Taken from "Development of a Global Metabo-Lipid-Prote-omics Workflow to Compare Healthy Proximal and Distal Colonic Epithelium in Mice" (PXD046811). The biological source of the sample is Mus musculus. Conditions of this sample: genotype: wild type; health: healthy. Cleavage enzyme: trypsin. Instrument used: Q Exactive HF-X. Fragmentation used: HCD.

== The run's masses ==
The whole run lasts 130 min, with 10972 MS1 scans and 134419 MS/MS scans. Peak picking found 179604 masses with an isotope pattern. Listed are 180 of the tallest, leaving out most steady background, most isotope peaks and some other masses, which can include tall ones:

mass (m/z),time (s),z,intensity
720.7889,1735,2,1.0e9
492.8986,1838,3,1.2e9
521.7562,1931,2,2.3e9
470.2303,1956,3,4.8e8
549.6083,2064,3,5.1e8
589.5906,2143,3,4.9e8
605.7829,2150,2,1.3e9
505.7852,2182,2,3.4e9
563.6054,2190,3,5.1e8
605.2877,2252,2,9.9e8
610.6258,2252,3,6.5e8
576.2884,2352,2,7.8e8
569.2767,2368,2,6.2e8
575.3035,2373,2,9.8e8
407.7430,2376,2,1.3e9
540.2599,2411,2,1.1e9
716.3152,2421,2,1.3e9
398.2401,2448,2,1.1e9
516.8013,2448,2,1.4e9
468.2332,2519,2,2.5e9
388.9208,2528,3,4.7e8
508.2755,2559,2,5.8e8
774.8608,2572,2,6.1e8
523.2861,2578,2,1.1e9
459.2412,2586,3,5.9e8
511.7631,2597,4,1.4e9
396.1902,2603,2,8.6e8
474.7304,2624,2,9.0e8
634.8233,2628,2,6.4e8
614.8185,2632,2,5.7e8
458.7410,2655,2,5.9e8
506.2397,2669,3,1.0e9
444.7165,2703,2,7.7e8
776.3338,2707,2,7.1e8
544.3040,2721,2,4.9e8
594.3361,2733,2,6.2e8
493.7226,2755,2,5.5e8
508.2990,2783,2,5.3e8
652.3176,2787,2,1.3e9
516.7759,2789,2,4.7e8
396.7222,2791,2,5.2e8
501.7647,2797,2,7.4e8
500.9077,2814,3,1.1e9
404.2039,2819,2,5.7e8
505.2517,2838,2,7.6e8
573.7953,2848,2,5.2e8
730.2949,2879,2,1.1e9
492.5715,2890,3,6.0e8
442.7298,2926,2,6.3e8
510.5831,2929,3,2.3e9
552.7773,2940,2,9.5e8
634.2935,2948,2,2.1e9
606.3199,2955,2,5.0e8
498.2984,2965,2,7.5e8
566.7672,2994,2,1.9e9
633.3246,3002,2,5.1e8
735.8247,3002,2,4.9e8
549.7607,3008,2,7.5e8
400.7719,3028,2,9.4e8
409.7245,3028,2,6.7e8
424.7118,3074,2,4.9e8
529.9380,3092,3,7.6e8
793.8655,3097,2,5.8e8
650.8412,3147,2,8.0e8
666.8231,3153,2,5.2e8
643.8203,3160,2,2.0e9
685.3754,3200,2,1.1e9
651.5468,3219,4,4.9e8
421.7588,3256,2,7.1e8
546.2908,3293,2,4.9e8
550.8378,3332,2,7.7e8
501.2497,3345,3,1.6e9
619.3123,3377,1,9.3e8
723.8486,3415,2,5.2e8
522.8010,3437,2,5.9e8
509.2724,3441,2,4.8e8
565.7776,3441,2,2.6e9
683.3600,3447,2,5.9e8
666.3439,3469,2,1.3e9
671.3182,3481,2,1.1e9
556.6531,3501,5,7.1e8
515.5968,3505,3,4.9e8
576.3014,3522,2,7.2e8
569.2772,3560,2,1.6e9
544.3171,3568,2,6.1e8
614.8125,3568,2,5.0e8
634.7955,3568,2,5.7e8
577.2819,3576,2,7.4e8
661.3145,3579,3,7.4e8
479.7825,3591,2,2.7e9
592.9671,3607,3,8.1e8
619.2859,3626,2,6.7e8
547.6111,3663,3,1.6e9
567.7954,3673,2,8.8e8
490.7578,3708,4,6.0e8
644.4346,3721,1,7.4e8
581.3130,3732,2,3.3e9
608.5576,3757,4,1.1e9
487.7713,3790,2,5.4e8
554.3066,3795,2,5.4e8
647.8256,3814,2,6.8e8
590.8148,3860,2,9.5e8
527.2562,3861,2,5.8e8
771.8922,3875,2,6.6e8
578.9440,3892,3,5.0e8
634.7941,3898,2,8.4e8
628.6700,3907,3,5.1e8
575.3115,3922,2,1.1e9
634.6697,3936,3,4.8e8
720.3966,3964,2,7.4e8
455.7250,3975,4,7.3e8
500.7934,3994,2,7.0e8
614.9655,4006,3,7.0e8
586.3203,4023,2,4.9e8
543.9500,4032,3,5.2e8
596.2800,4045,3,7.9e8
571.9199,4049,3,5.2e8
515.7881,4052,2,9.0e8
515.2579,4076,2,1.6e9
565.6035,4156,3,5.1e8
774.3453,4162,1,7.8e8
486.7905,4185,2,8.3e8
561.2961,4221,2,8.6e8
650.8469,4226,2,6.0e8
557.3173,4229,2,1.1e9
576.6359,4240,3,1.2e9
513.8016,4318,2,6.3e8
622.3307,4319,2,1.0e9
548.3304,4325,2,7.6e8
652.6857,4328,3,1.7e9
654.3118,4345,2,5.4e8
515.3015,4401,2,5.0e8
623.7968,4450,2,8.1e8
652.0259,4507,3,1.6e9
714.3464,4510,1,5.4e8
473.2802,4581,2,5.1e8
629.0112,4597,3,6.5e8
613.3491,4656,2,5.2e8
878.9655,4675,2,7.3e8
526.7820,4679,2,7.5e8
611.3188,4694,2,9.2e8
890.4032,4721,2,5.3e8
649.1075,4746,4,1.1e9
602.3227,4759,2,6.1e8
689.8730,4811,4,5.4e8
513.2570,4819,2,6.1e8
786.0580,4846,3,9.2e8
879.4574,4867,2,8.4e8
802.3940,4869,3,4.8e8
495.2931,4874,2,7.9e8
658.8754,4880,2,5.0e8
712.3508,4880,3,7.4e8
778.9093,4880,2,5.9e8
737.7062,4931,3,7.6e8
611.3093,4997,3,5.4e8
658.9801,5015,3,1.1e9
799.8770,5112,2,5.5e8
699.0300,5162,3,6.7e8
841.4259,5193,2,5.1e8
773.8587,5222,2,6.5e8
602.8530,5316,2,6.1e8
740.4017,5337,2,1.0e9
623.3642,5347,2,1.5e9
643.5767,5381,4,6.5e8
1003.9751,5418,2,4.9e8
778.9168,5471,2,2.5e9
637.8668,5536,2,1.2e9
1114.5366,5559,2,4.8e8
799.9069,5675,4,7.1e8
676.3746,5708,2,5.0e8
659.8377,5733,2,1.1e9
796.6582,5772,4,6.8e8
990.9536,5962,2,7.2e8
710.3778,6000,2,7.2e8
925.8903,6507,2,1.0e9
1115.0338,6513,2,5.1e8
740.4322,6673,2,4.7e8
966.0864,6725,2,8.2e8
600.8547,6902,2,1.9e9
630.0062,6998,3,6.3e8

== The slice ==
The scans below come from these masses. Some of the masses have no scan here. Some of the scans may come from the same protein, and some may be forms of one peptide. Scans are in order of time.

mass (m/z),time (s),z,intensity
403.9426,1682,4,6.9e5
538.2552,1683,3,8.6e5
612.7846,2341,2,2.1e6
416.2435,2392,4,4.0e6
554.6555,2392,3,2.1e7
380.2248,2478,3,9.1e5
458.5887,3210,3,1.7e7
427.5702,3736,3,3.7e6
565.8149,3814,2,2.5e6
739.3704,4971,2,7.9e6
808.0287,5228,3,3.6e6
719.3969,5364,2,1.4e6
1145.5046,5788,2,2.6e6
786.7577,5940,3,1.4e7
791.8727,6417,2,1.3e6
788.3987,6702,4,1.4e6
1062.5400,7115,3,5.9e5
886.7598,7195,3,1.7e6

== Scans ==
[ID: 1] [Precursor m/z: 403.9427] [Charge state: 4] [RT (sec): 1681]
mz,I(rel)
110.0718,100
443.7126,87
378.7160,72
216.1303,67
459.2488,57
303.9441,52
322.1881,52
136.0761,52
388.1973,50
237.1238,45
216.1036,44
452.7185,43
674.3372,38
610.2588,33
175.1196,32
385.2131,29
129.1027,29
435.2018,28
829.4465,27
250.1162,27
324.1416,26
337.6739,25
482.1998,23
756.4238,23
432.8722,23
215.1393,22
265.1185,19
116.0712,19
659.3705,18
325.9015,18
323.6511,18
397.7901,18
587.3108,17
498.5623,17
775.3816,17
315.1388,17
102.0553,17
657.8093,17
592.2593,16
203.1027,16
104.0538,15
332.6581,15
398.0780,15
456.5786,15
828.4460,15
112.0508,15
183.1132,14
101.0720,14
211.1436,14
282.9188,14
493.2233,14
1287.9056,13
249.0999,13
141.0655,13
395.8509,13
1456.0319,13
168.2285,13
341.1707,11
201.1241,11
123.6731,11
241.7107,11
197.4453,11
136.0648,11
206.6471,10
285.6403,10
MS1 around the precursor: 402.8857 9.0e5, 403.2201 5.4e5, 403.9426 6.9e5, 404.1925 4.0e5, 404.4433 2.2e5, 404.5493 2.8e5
Assigned peaks: 175.1196 (y1) | 322.1881 (y2) | 459.2488 (y3) | 587.3108 (y4) | 674.3372 (y5) | 337.6739 (y5 2+) | 775.3816 (y6) | 388.1973 (y6 2+) | 452.7185 (y7 2+) | 482.1998 (b4) | 610.2588 (b5) | 285.6403 (y4-NH3 2+) | 443.7126 (y7-H2O 2+) | 203.1027 (a2) | 101.0720 (imm. Q) | 102.0553 (imm. E) | 110.0718 (imm. H)
Shortlist: {"TEHNQVETSQHFR": "firm"}
Source protein: Isoform Epsilon of Lamina-associated polypeptide 2, isoforms beta/delta/epsilon/gamma (Tmpo, Q61029-3)

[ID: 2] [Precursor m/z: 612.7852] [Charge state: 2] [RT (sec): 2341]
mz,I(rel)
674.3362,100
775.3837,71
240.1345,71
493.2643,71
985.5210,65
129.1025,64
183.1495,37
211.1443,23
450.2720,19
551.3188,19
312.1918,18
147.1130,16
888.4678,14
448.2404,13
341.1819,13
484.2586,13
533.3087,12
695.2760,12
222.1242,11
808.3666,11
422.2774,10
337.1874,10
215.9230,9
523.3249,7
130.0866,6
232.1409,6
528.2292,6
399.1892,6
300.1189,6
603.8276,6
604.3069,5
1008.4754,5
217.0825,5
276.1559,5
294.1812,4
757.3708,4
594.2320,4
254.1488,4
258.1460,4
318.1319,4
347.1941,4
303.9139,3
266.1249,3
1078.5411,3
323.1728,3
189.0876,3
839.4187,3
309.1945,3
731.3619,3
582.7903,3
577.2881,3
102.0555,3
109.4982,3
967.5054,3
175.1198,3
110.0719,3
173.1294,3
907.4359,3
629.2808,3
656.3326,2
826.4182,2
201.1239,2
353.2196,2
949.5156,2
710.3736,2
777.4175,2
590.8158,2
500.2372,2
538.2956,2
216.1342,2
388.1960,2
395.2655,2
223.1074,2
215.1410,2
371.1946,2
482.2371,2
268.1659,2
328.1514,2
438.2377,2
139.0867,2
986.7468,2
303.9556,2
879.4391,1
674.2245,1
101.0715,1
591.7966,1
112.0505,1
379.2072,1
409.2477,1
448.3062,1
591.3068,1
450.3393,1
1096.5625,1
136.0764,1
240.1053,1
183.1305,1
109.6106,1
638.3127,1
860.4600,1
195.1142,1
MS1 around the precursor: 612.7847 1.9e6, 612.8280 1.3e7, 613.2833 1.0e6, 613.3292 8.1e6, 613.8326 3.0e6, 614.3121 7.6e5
Assigned peaks: 175.1198 (y1) | 232.1409 (y2) | 594.2320 (y5) | 695.2760 (y6) | 808.3666 (y7) | 907.4359 (y8) | 1008.4754 (y9) | 217.0825 (b2) | 318.1319 (b3) | 300.1189 (b3-H2O) | 399.1892 (b4-H2O) | 189.0876 (a2) | 102.0555 (imm. E)
Shortlist: {"SETVLTC[Carbamidomethyl]SN[Deamidated]GR": "tentative"}
Source protein: Integrin alpha-3 (Itga3, Q62470), if the peptide is right

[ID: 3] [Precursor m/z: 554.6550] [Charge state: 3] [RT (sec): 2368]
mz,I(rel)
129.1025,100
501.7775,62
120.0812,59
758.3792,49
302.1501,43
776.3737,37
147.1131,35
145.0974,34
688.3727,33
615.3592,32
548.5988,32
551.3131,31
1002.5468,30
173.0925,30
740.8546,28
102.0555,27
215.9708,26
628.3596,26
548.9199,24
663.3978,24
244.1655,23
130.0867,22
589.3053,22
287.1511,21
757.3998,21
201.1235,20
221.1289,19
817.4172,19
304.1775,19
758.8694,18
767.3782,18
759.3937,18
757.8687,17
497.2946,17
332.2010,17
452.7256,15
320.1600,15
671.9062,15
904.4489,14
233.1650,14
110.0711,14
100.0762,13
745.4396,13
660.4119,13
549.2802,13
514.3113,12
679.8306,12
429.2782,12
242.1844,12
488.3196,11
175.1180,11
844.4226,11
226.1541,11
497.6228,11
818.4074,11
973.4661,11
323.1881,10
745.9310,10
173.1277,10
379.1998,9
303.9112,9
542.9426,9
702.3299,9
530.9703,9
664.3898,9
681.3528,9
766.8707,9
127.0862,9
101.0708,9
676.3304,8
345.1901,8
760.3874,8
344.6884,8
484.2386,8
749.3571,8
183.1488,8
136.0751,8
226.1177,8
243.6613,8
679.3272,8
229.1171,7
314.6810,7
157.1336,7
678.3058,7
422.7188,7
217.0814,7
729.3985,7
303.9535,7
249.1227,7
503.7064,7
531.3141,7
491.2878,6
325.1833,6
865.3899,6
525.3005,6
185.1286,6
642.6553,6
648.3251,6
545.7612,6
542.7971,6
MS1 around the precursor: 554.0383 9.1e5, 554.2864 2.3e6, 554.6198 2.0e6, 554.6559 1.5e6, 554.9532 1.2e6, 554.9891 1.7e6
Assigned peaks: 147.1131 (y1) | 244.1655 (y2) | 429.2782 (y4) | 663.3978 (y6) | 332.2010 (y6 2+) | 1002.5468 (y9) | 501.7775 (y9 2+) | 551.3131 (y10 2+) | 615.3592 (y11 2+) | 671.9062 (y12 2+) | 745.4396 (y13 2+) | 497.2946 (y13 3+) | 173.0925 (b2) | 320.1600 (b3) | 660.4119 (b6) | 129.1025 (y1-H2O) | 130.0867 (y1-NH3) | 226.1541 (y2-H2O) | 542.7971 (y10-NH3 2+) | 302.1501 (b3-H2O) | 491.2878 (b9-H2O 2+) | 145.0974 (a2) | 101.0708 (imm. Q) | 110.0711 (imm. H) | 120.0812 (imm. F)
Shortlist: {"ATFIKVPQNPHGKPK": "firm"}
Source protein: Nucleolin (Ncl, P09405)
Probably co-isolated: FRPLNESEVNRGDK (3+), giving 304.1775 (b2) | 514.3113 (b4) | 589.3053 (y5) | 628.3596 (b5) | 688.3727 (y6) | 757.3998 (b6) | 817.4172 (y7) | 904.4489 (y8)

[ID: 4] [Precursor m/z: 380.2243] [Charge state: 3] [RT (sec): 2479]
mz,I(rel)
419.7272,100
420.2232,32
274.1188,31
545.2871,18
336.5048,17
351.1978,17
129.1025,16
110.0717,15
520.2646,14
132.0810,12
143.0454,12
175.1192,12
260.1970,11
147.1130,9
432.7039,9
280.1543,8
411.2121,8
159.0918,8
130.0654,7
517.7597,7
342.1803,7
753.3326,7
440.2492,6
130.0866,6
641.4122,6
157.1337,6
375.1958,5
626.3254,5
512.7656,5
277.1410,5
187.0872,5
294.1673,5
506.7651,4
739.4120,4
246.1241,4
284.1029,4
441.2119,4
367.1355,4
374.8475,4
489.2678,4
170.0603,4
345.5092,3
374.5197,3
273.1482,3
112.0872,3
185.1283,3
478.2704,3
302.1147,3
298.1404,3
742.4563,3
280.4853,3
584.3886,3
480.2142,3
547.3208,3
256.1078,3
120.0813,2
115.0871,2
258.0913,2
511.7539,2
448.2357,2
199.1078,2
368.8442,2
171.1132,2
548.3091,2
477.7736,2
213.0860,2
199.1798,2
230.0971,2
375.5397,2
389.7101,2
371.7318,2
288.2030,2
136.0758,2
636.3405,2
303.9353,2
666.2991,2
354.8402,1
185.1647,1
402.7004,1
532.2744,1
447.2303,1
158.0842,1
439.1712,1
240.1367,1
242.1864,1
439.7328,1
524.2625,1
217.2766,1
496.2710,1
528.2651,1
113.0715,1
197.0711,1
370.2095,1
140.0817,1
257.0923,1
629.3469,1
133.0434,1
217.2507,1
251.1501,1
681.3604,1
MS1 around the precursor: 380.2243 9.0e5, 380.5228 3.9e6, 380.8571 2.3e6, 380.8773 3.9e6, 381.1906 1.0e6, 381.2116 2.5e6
Assigned peaks: 175.1192 (y1) | 584.3886 (y5) | 641.4122 (y6) | 742.4563 (y7) | 371.7318 (y7 2+) | 477.7736 (y9 2+) | 185.1283 (b2) | 157.1337 (a2) | 112.0872 (imm. R-NH3)
Shortlist: {"LADPTGPALKR": "good"}
Source protein: Septin-9 (Septin9, Q80UG5)

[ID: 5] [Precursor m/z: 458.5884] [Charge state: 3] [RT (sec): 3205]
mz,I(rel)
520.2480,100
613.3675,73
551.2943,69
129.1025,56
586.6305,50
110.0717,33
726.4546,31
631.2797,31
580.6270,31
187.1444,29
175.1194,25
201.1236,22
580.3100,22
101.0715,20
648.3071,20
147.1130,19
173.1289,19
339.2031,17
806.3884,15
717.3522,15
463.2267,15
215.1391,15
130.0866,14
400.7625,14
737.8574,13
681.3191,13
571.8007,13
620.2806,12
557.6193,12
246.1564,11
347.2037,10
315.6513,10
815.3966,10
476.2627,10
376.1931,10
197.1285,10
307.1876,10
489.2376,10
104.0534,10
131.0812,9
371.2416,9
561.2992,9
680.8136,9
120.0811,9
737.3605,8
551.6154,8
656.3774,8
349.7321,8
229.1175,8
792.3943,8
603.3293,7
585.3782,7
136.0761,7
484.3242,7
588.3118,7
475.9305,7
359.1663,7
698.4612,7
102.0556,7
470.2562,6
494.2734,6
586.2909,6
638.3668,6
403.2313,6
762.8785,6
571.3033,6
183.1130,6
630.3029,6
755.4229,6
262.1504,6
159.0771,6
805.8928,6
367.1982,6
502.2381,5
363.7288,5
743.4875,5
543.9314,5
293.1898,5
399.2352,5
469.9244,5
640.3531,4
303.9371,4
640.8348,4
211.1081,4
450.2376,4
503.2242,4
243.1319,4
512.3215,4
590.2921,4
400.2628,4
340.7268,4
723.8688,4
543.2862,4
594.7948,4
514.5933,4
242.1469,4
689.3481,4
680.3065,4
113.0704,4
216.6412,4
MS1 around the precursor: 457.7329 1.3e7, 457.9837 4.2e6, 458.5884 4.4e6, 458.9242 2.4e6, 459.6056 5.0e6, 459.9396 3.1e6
Assigned peaks: 175.1194 (y1) | 262.1504 (y2) | 376.1931 (y3) | 463.2267 (y4) | 520.2480 (y5) | 648.3071 (y6) | 580.3100 (y10 2+) | 215.1391 (b2) | 371.2416 (b3) | 484.3242 (b4) | 613.3675 (b5) | 307.1876 (b5 2+) | 726.4546 (b6) | 363.7288 (b6 2+) | 359.1663 (y3-NH3) | 502.2381 (y5-H2O) | 503.2242 (y5-NH3) | 631.2797 (y6-NH3) | 315.6513 (y6-H2O 2+) | 571.3033 (y10-H2O 2+) | 571.8007 (y10-NH3 2+) | 197.1285 (b2-H2O) | 187.1444 (a2) | 698.4612 (a6) | 399.2352 (int(RLE)) | 512.3215 (int(IRLE)) | 101.0715 (imm. Q) | 102.0556 (imm. E)
Shortlist: {"TIRLELQGSNSR": "firm"}
Source protein: Nucleolin (Ncl, P09405)

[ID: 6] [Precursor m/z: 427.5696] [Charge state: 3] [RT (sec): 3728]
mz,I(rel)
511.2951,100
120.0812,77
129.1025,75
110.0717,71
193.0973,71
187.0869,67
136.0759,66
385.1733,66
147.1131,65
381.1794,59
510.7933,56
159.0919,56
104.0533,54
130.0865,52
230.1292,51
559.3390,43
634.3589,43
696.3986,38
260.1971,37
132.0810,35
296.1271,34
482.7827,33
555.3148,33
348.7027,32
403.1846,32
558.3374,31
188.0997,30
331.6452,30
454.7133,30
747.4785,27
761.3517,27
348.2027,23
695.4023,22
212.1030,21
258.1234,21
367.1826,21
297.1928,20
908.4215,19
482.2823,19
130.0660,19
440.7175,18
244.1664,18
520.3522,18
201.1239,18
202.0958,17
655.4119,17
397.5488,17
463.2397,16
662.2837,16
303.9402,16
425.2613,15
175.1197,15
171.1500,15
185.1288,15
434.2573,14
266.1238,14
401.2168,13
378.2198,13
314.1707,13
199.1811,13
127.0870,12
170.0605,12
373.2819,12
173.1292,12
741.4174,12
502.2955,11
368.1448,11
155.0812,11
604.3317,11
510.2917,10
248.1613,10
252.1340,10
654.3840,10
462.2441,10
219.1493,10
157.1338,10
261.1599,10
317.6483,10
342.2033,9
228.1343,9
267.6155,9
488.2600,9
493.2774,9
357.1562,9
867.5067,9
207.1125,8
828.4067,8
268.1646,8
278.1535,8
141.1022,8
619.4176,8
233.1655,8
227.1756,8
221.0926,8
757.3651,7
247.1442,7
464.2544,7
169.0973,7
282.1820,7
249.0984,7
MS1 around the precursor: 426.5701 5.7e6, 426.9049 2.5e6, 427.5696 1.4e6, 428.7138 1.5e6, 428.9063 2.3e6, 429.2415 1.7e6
Assigned peaks: 147.1131 (y1) | 260.1971 (y2) | 373.2819 (y3) | 520.3522 (y4) | 619.4176 (y5) | 747.4785 (y7) | 266.1238 (b2) | 403.1846 (b3) | 202.0958 (b3 2+) | 267.6155 (b4 2+) | 296.1271 (b5 2+) | 662.2837 (b6) | 331.6452 (b6 2+) | 761.3517 (b7) | 381.1794 (b7 2+) | 908.4215 (b8) | 454.7133 (b8 2+) | 129.1025 (y1-H2O) | 130.0865 (y1-NH3) | 249.0984 (b2-NH3) | 385.1733 (b3-H2O) | 228.1343 (int(GAV)) | 104.0533 (imm. M) | 110.0717 (imm. H) | 120.0812 (imm. F)
Shortlist: {"HQHMGAVFLLK": "firm"}
Source protein: Integrin alpha-3 (Itga3, Q62470)

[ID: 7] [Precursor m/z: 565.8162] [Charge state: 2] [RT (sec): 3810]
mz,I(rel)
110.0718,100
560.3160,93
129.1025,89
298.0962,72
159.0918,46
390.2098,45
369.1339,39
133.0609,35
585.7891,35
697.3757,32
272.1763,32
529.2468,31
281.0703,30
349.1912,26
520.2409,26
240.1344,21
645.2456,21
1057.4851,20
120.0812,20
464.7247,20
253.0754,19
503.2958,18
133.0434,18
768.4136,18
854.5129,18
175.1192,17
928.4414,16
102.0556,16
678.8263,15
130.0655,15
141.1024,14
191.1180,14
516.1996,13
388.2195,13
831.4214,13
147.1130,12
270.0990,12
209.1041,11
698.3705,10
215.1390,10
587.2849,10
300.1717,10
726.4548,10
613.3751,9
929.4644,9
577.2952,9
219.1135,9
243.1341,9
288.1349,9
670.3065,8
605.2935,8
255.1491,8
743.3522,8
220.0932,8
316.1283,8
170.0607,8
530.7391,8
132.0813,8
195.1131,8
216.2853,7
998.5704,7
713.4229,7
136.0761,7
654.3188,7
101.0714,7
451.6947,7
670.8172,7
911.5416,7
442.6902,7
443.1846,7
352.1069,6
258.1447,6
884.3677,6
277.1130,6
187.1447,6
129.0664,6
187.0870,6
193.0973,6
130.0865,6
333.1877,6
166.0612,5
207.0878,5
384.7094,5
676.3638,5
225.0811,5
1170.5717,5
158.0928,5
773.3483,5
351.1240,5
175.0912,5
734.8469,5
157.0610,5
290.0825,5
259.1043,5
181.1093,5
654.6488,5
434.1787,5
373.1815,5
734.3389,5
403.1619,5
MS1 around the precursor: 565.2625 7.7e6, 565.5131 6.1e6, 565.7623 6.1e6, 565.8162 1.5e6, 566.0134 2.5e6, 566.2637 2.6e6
Against scan 5, the neutral mass is about 243.13 Da lighter. Recurring here: that scan's b2, b5 and b6.
Assigned peaks: 133.0609 (y1) | 220.0932 (y2) | 277.1130 (y3) | 215.1390 (b2) | 613.3751 (b5) | 726.4548 (b6) | 854.5129 (b7) | 911.5416 (b8) | 998.5704 (b9) | 259.1043 (y3-H2O) | 743.3522 (y7-NH3) | 187.1447 (a2) | 101.0714 (imm. Q) | 102.0556 (imm. E)
Shortlist: {"TIRLELQGSN": "fair"}
Source protein: Nucleolin (Ncl, P09405), if the peptide is right

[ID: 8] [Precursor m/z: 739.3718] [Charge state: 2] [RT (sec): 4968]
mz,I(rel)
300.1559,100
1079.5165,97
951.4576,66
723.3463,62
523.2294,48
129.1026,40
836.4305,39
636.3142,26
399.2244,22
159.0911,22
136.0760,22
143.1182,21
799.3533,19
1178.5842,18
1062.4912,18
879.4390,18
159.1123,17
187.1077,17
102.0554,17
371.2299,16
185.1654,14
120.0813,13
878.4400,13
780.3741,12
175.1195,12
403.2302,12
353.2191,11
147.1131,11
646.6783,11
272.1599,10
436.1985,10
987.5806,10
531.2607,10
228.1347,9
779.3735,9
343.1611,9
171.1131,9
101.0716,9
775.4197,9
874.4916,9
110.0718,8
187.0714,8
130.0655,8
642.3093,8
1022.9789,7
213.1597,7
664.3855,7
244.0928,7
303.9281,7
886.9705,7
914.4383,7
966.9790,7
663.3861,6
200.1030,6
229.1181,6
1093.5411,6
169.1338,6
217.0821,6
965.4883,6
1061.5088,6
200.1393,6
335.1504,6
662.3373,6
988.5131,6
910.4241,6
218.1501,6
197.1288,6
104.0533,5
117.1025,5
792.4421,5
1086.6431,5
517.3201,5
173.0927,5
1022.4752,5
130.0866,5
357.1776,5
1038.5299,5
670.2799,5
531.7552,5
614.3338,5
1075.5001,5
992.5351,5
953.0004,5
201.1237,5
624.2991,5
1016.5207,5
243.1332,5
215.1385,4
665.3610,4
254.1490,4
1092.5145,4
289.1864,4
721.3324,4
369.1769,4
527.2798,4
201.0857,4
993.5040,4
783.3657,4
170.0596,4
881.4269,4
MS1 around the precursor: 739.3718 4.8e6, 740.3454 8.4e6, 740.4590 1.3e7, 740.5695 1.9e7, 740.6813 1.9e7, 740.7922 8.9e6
Assigned peaks: 175.1195 (y1) | 335.1504 (y2) | 436.1985 (y3) | 523.2294 (y4) | 636.3142 (y5) | 723.3463 (y6) | 836.4305 (y7) | 951.4576 (y8) | 1079.5165 (y9) | 1178.5842 (y10) | 187.0714 (b2) | 300.1559 (b3) | 399.2244 (b4) | 527.2798 (b5) | 642.3093 (b6) | 1061.5088 (y9-H2O) | 1062.4912 (y9-NH3) | 531.2607 (y9-H2O 2+) | 624.2991 (b6-H2O) | 272.1599 (a3) | 371.2299 (a4) | 185.1654 (int(LV-CO)) | 200.1393 (int(VQ-CO)) | 201.1237 (int(LS)) | 213.1597 (int(LV)) | 228.1347 (int(VQ)) | 229.1181 (int(DL)) | 244.0928 (int(QD)) | 343.1611 (int(VQD)) | 357.1776 (int(QDL)) | 101.0716 (imm. Q)
Shortlist: {"ADLVQDLSISTC[Carbamidomethyl]R": "firm"}
Source protein: Lymphatic vessel endothelial hyaluronic acid receptor 1 (Lyve1, Q8BHC0)

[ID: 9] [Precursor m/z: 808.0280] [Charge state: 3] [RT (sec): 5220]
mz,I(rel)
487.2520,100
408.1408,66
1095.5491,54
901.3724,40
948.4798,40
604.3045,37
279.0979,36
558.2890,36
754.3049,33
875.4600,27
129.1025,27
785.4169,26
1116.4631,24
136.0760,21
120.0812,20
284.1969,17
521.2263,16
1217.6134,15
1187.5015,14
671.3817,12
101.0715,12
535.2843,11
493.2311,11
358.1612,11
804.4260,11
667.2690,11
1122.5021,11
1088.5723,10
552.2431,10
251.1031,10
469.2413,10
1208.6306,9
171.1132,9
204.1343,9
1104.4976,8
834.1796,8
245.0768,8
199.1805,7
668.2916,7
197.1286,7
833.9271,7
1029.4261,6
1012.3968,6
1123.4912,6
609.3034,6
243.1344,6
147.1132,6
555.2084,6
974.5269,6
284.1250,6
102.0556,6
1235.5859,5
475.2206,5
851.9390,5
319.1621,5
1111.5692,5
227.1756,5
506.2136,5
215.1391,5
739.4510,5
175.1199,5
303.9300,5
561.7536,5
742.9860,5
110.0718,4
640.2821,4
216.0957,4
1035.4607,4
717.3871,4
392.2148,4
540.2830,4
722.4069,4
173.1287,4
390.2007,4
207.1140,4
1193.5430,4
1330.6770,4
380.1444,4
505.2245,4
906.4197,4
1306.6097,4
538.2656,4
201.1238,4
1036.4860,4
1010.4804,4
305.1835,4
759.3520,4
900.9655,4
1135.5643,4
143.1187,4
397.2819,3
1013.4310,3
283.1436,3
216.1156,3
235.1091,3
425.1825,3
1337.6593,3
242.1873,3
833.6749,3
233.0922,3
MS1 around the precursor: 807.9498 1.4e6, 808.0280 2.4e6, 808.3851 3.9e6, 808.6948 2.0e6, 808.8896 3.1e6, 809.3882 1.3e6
Assigned peaks: 147.1132 (y1) | 305.1835 (y3) | 392.2148 (y4) | 552.2431 (y5) | 667.2690 (y6) | 754.3049 (y7) | 901.3724 (y8) | 1029.4261 (y9) | 1116.4631 (y10) | 1187.5015 (y11) | 242.1873 (b2) | 759.3520 (b7) | 906.4197 (b8) | 1035.4607 (b9) | 1122.5021 (b10) | 561.7536 (b10 2+) | 1235.5859 (b11) | 1306.6097 (b12) | 129.1025 (y1-H2O) | 201.1238 (y2-NH3) | 1012.3968 (y9-NH3) | 506.2136 (y9-H2O 2+) | 1104.4976 (b10-H2O) | 101.0715 (imm. Q) | 102.0556 (imm. E) | 120.0812 (imm. F)
Shortlist: {"IKSGEEDFESLASQFSDC[Carbamidomethyl]SSAK": "firm"}
Source protein: Peptidyl-prolyl cis-trans isomerase NIMA-interacting 1 (Pin1, Q9QUR7)

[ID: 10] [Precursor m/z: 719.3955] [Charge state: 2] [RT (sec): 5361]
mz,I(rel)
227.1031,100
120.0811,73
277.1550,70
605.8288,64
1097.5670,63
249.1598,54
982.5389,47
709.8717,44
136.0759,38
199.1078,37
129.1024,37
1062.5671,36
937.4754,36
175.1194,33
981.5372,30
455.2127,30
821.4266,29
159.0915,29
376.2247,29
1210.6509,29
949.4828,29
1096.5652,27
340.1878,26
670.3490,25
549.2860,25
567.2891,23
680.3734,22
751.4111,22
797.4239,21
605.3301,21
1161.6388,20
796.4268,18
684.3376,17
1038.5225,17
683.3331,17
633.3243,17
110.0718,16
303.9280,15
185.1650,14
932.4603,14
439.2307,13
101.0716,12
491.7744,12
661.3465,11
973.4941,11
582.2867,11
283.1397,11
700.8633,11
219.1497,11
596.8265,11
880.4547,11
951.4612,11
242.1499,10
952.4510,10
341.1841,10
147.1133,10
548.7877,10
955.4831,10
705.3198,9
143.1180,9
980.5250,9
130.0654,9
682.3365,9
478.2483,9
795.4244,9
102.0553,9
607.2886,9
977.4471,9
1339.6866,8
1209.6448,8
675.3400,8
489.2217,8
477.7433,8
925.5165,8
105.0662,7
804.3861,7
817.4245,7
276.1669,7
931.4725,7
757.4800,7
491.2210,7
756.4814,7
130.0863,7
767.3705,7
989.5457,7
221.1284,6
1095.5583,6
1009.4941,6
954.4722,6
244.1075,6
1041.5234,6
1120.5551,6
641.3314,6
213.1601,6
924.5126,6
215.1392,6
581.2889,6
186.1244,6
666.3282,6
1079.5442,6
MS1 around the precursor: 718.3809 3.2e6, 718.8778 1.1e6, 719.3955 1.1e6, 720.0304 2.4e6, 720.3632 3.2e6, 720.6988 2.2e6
Assigned peaks: 147.1133 (y1) | 478.2483 (y4) | 607.2886 (y5) | 821.4266 (y7) | 949.4828 (y8) | 1062.5671 (y9) | 1161.6388 (y10) | 277.1550 (b2) | 376.2247 (b3) | 129.1024 (y1-H2O) | 130.0863 (y1-NH3) | 931.4725 (y8-H2O) | 932.4603 (y8-NH3) | 249.1598 (a2) | 101.0716 (imm. Q) | 102.0553 (imm. E) | 136.0759 (imm. Y)
Shortlist: {"LYVIQTLEETTK": "firm"}
Source protein: TBC1 domain family member 8B (Tbc1d8b, A3KGB4)
Probably co-isolated: KLQWMAGGTFTGEALQYTR (3+), giving 175.1194 (y1) | 276.1669 (y2) | 439.2307 (y3) | 567.2891 (y4) | 680.3734 (y5) | 751.4111 (y6) | 880.4547 (y7) | 937.4754 (y8) | 973.4941 (b9) | 1038.5225 (y9) | 1120.5551 (b10)

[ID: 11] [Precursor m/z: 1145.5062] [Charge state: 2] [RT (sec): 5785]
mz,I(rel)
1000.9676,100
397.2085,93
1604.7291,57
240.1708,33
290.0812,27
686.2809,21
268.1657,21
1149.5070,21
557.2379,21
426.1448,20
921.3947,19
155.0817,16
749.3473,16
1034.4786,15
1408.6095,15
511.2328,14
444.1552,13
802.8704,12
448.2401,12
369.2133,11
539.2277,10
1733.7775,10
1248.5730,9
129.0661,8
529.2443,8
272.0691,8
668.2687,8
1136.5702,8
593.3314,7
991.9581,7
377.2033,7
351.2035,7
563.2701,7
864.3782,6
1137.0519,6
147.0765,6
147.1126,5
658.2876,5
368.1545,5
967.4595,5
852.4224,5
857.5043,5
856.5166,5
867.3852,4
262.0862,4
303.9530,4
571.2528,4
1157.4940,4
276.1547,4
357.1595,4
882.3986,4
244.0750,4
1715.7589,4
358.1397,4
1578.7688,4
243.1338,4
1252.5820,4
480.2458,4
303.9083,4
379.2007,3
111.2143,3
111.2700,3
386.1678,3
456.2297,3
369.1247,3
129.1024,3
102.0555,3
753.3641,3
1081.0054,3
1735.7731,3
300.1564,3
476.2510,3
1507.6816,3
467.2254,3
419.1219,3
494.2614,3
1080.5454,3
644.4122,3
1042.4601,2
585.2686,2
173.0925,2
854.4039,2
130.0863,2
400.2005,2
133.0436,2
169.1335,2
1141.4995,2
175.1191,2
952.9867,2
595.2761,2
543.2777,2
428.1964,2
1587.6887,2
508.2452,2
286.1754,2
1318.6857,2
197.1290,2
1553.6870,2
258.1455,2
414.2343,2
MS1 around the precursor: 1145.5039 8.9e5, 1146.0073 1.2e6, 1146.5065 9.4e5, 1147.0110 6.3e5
Assigned peaks: 147.1126 (y1) | 276.1547 (y2) | 377.2033 (y3) | 448.2401 (y4) | 563.2701 (y5) | 749.3473 (y6) | 864.3782 (y7) | 921.3947 (y8) | 1034.4786 (y9) | 1149.5070 (y10) | 1248.5730 (y11) | 1408.6095 (y12) | 1507.6816 (y13) | 1604.7291 (y14) | 802.8704 (y14 2+) | 1733.7775 (y15) | 867.3852 (y15 2+) | 1000.9676 (y18 2+) | 290.0812 (b2) | 444.1552 (b4) | 557.2379 (b5) | 686.2809 (b6) | 882.3986 (b8) | 1141.4995 (b10) | 129.1024 (y1-H2O) | 130.0863 (y1-NH3) | 258.1455 (y2-H2O) | 1587.6887 (y14-NH3) | 1715.7589 (y15-H2O) | 991.9581 (y18-H2O 2+) | 272.0691 (b2-H2O) | 369.1247 (b3-H2O) | 426.1448 (b4-H2O) | 539.2277 (b5-H2O) | 668.2687 (b6-H2O) | 102.0555 (a1) | 262.0862 (a2) | 529.2443 (a5) | 658.2876 (a6) | 854.4039 (a8) | 155.0817 (int(PG)) | 169.1335 (int(PV-CO)) | 173.0925 (int(AT)) | 197.1290 (int(PV)) | 243.1338 (int(IE)) | 268.1657 (int(PGI)) | 300.1564 (int(GIE)) | 357.1595 (int(PVC[Carbamidomethyl])) | 397.2085 (int(PGIE)) | 428.1964 (int(C[Carbamidomethyl]PGI)) | 456.2297 (int(PVC[Carbamidomethyl]V)) | 494.2614 (int(PGIEP)) | 571.2528 (int(PVC[Carbamidomethyl]VD)) | 593.3314 (int(PGIEPV)) | 133.0436 (imm. C(cam))
Shortlist: {"EC[Carbamidomethyl]PGIEPVC[Carbamidomethyl]VDLGDWDATEK": "firm"}
Source protein: Carbonyl reductase [NADPH] 2 (Cbr2, P08074)

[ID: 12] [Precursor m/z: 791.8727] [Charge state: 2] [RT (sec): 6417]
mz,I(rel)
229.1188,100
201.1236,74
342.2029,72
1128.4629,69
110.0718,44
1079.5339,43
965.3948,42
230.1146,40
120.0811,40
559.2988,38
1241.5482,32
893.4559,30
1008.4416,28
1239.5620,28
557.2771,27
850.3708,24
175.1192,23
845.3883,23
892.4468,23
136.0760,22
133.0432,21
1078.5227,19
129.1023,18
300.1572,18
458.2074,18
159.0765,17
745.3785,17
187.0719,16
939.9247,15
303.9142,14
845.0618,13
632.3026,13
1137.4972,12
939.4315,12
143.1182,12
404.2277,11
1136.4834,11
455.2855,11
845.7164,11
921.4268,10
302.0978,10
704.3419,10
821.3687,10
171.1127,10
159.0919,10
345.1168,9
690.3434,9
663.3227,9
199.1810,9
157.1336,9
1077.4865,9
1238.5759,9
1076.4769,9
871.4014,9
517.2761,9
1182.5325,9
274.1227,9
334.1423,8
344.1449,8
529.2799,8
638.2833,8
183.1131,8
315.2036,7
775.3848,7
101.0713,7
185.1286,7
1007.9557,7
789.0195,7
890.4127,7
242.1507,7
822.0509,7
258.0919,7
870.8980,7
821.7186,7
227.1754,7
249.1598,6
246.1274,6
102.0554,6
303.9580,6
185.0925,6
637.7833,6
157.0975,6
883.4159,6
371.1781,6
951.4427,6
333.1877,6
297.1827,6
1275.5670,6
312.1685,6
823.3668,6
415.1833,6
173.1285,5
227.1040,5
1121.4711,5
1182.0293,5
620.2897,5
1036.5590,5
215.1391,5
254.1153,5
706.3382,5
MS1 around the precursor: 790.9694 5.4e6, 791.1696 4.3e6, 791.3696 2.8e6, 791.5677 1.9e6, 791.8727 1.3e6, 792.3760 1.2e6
Assigned peaks: 175.1192 (y1) | 559.2988 (y4) | 690.3434 (y5) | 850.3708 (y6) | 965.3948 (y7) | 1128.4629 (y8) | 1241.5482 (y9) | 229.1188 (b2) | 342.2029 (b3) | 455.2855 (b4) | 201.1236 (a2) | 415.1833 (int(MPW)) | 133.0432 (imm. C(cam)) | 136.0760 (imm. Y) | 159.0919 (imm. W)
Shortlist: {"DLLLYDC[Carbamidomethyl]MPWTR": "firm"}
Source protein: Beta-2-syntrophin (Sntb2, Q61235)
Probably co-isolated: SPC[Carbamidomethyl]IVFADADLDIAVEFAHHGVFYHQGQC[Carbamidomethyl]C[Carbamidomethyl]VAASR (5+), giving 185.0925 (b2) | 333.1877 (y3) | 404.2277 (y4) | 458.2074 (b4) | 557.2771 (b5) | 663.3227 (y6) | 704.3419 (b6) | 775.3848 (b7) | 890.4127 (b8) | 1008.4416 (y9) | 1076.4769 (b10)

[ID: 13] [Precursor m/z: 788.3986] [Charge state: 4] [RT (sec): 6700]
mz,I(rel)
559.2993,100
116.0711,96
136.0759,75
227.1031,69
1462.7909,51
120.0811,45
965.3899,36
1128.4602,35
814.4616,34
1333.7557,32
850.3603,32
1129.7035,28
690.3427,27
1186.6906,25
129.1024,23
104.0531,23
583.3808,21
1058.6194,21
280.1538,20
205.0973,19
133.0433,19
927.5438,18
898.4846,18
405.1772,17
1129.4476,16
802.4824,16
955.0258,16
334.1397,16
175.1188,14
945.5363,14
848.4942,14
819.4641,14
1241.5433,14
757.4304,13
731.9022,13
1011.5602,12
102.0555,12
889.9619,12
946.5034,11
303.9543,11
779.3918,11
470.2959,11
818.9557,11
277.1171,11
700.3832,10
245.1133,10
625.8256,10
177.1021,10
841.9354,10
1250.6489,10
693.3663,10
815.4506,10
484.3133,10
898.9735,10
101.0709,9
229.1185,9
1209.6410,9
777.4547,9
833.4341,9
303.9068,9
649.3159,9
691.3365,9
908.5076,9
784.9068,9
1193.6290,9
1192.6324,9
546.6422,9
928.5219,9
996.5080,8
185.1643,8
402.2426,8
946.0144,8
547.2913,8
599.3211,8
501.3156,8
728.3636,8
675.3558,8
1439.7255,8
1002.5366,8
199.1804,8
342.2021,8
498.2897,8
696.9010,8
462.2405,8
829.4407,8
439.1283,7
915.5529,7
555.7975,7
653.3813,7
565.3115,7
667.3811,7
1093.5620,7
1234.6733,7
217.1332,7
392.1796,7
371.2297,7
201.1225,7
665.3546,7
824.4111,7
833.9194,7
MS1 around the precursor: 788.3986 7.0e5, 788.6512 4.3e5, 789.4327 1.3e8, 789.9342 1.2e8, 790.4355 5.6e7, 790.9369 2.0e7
Assigned peaks: 175.1188 (y1) | 462.2405 (y3) | 559.2993 (y4) | 280.1538 (y4 2+) | 690.3427 (y5) | 850.3603 (y6) | 965.3899 (y7) | 1128.4602 (y8) | 1241.5433 (y9) | 908.5076 (b7) | 555.7975 (b9 2+) | 1209.6410 (b10) | 1439.7255 (b12) | 841.9354 (b14 2+) | 898.4846 (b15 2+) | 599.3211 (b15 3+) | 955.0258 (b16 2+) | 1011.5602 (b17 2+) | 1093.5620 (b9-NH3) | 547.2913 (b9-NH3 2+) | 1192.6324 (b10-NH3) | 833.4341 (b14-NH3 2+) | 889.9619 (b15-NH3 2+) | 946.0144 (b16-H2O 2+) | 946.5034 (b16-NH3 2+) | 101.0709 (a1) | 342.2021 (int(DLL)) | 392.1796 (int(LYD)) | 439.1283 (int(YDC[Carbamidomethyl])) | 470.2959 (int(KDLL)) | 102.0555 (imm. E) | 104.0531 (imm. M) | 133.0433 (imm. C(cam)) | 136.0759 (imm. Y) | 1193.6290 (b10-NH3 isotope)
Shortlist: {"QQWRPVLMAVTEKDLLLYDC[Carbamidomethyl]MPWTR as its M+1 isotope": "firm"}
Source protein: Beta-2-syntrophin (Sntb2, Q61235)

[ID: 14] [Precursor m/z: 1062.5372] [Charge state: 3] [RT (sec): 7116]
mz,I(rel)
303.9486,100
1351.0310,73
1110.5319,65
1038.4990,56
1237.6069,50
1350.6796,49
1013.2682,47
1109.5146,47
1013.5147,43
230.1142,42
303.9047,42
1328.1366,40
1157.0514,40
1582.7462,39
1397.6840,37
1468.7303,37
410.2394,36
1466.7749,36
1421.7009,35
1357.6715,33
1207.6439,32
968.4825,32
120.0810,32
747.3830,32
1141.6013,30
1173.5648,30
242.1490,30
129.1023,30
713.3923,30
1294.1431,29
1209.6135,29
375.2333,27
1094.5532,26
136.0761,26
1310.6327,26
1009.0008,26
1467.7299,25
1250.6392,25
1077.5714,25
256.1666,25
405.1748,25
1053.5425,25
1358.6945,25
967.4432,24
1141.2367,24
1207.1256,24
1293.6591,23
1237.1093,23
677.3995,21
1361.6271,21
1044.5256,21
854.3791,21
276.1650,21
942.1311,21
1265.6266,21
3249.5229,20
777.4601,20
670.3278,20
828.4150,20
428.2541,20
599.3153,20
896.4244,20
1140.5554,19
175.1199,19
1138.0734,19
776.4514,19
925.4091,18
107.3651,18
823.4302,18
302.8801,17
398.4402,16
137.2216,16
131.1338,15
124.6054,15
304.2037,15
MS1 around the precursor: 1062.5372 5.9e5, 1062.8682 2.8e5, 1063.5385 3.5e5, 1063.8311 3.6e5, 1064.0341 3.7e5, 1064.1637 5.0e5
Assigned peaks: 175.1199 (y1) | 713.3923 (y7) | 828.4150 (y8) | 1013.5147 (y10) | 1141.6013 (y11) | 1094.5532 (y20 2+) | 1138.0734 (y21 2+) | 1173.5648 (y22 2+) | 1237.6069 (y23 2+) | 1294.1431 (y24 2+) | 230.1142 (b2) | 599.3153 (b5) | 1237.1093 (b22 2+) | 823.4302 (b7-NH3)
Shortlist: {"TQLQQIQASLLC[Carbamidomethyl]SMEQ[Deamidated]ALKGQDSPAPSVR": "fair"}
Source protein: Hexokinase-3 (Hk3, Q3TRM8), if the peptide is right

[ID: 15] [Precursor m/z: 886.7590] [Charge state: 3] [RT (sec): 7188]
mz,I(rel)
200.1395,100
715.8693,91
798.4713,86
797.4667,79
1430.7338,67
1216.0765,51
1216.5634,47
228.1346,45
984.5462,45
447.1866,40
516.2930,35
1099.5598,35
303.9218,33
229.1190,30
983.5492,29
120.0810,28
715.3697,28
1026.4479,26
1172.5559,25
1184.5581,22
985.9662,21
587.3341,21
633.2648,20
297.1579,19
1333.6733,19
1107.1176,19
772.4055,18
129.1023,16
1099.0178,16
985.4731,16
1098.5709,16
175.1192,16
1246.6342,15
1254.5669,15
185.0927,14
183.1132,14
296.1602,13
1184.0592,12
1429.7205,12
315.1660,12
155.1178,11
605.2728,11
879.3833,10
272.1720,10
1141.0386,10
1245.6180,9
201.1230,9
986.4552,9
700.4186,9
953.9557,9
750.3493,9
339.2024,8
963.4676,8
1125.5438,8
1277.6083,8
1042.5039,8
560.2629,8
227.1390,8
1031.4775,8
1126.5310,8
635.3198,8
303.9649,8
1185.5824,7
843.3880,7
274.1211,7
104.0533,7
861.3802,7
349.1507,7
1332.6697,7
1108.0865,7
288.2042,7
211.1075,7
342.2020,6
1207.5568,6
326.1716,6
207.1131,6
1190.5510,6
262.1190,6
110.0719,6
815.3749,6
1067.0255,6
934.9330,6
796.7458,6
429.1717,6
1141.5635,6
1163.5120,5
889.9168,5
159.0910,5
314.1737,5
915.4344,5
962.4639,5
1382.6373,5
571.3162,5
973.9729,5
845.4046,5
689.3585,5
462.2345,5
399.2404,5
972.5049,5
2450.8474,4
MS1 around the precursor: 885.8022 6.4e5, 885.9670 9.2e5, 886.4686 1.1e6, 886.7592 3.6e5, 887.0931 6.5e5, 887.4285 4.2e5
Assigned peaks: 175.1192 (y1) | 288.2042 (y2) | 635.3198 (y5) | 750.3493 (y6) | 879.3833 (y7) | 1026.4479 (y8) | 1125.5438 (y9) | 1254.5669 (y10) | 1382.6373 (y11) | 934.9330 (y15 2+) | 985.4731 (y16 2+) | 1099.0178 (y18 2+) | 1172.5559 (y19 2+) | 1216.0765 (y20 2+) | 228.1346 (b2) | 315.1660 (b3) | 462.2345 (b4) | 689.3585 (b6) | 1163.5120 (b10) | 399.2404 (y3-H2O) | 571.3162 (y5-CH4SO) | 861.3802 (y7-H2O) | 962.4639 (y8-CH4SO) | 1067.0255 (y18-CH4SO 2+) | 1207.5568 (y20-NH3 2+) | 211.1075 (b2-NH3) | 297.1579 (b3-H2O) | 772.4055 (b7-H2O) | 200.1395 (a2) | 349.1507 (int(SFN)) | 104.0533 (imm. M) | 120.0810 (imm. F) | 985.9662 (y16 2+ isotope)
Shortlist: {"NLSFNITEDELKEVFEDAM[Oxidation]EIR": "firm"}
Source protein: Nucleolin (Ncl, P09405)
Probably co-isolated: IDIPSFDWPIAPFPR (2+), giving 229.1190 (b2) | 272.1720 (y2) | 342.2020 (b3) | 516.2930 (y4) | 587.3341 (y5) | 700.4186 (y6) | 797.4667 (y7) | 983.5492 (y8) | 1098.5709 (y9) | 1332.6697 (y11) | 1429.7205 (y12)

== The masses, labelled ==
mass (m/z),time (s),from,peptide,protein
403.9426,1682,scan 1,TEHNQVETSQHFR,Tmpo
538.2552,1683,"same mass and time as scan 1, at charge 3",TEHNQVETSQHFR,Tmpo
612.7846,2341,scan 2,SETVLTC[Carbamidomethyl]SN[Deamidated]GR (uncertain),"Itga3, if the peptide is right"
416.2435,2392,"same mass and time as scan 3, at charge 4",ATFIKVPQNPHGKPK,Ncl
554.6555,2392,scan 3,ATFIKVPQNPHGKPK,Ncl
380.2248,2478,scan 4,LADPTGPALKR,Septin9
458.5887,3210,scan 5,TIRLELQGSNSR,Ncl
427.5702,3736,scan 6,HQHMGAVFLLK,Itga3
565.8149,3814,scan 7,TIRLELQGSN (uncertain),"Ncl, if the peptide is right"
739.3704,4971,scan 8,ADLVQDLSISTC[Carbamidomethyl]R,Lyve1
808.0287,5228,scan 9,IKSGEEDFESLASQFSDC[Carbamidomethyl]SSAK,Pin1
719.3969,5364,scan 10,LYVIQTLEETTK,Tbc1d8b
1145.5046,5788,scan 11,EC[Carbamidomethyl]PGIEPVC[Carbamidomethyl]VDLGDWDATEK,Cbr2
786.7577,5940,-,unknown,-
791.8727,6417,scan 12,DLLLYDC[Carbamidomethyl]MPWTR,Sntb2
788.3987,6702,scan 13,QQWRPVLMAVTEKDLLLYDC[Carbamidomethyl]MPWTR as its M+1 isotope,Sntb2
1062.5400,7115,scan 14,TQLQQIQASLLC[Carbamidomethyl]SMEQ[Deamidated]ALKGQDSPAPSVR (uncertain),"Hk3, if the peptide is right"
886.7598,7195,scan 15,NLSFNITEDELKEVFEDAM[Oxidation]EIR,Ncl

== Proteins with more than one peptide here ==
- Scans 3, 5 and 15: 3 peptides of Nucleolin (Ncl, P09405). These scans cover residues 401-422, 510-524 and 553-564 of its 707 residues. Scan 7 may belong here too.
- Scans 12 and 13: 2 peptides of Beta-2-syntrophin (Sntb2, Q61235). These scans cover residues 323-347 of its 520 residues.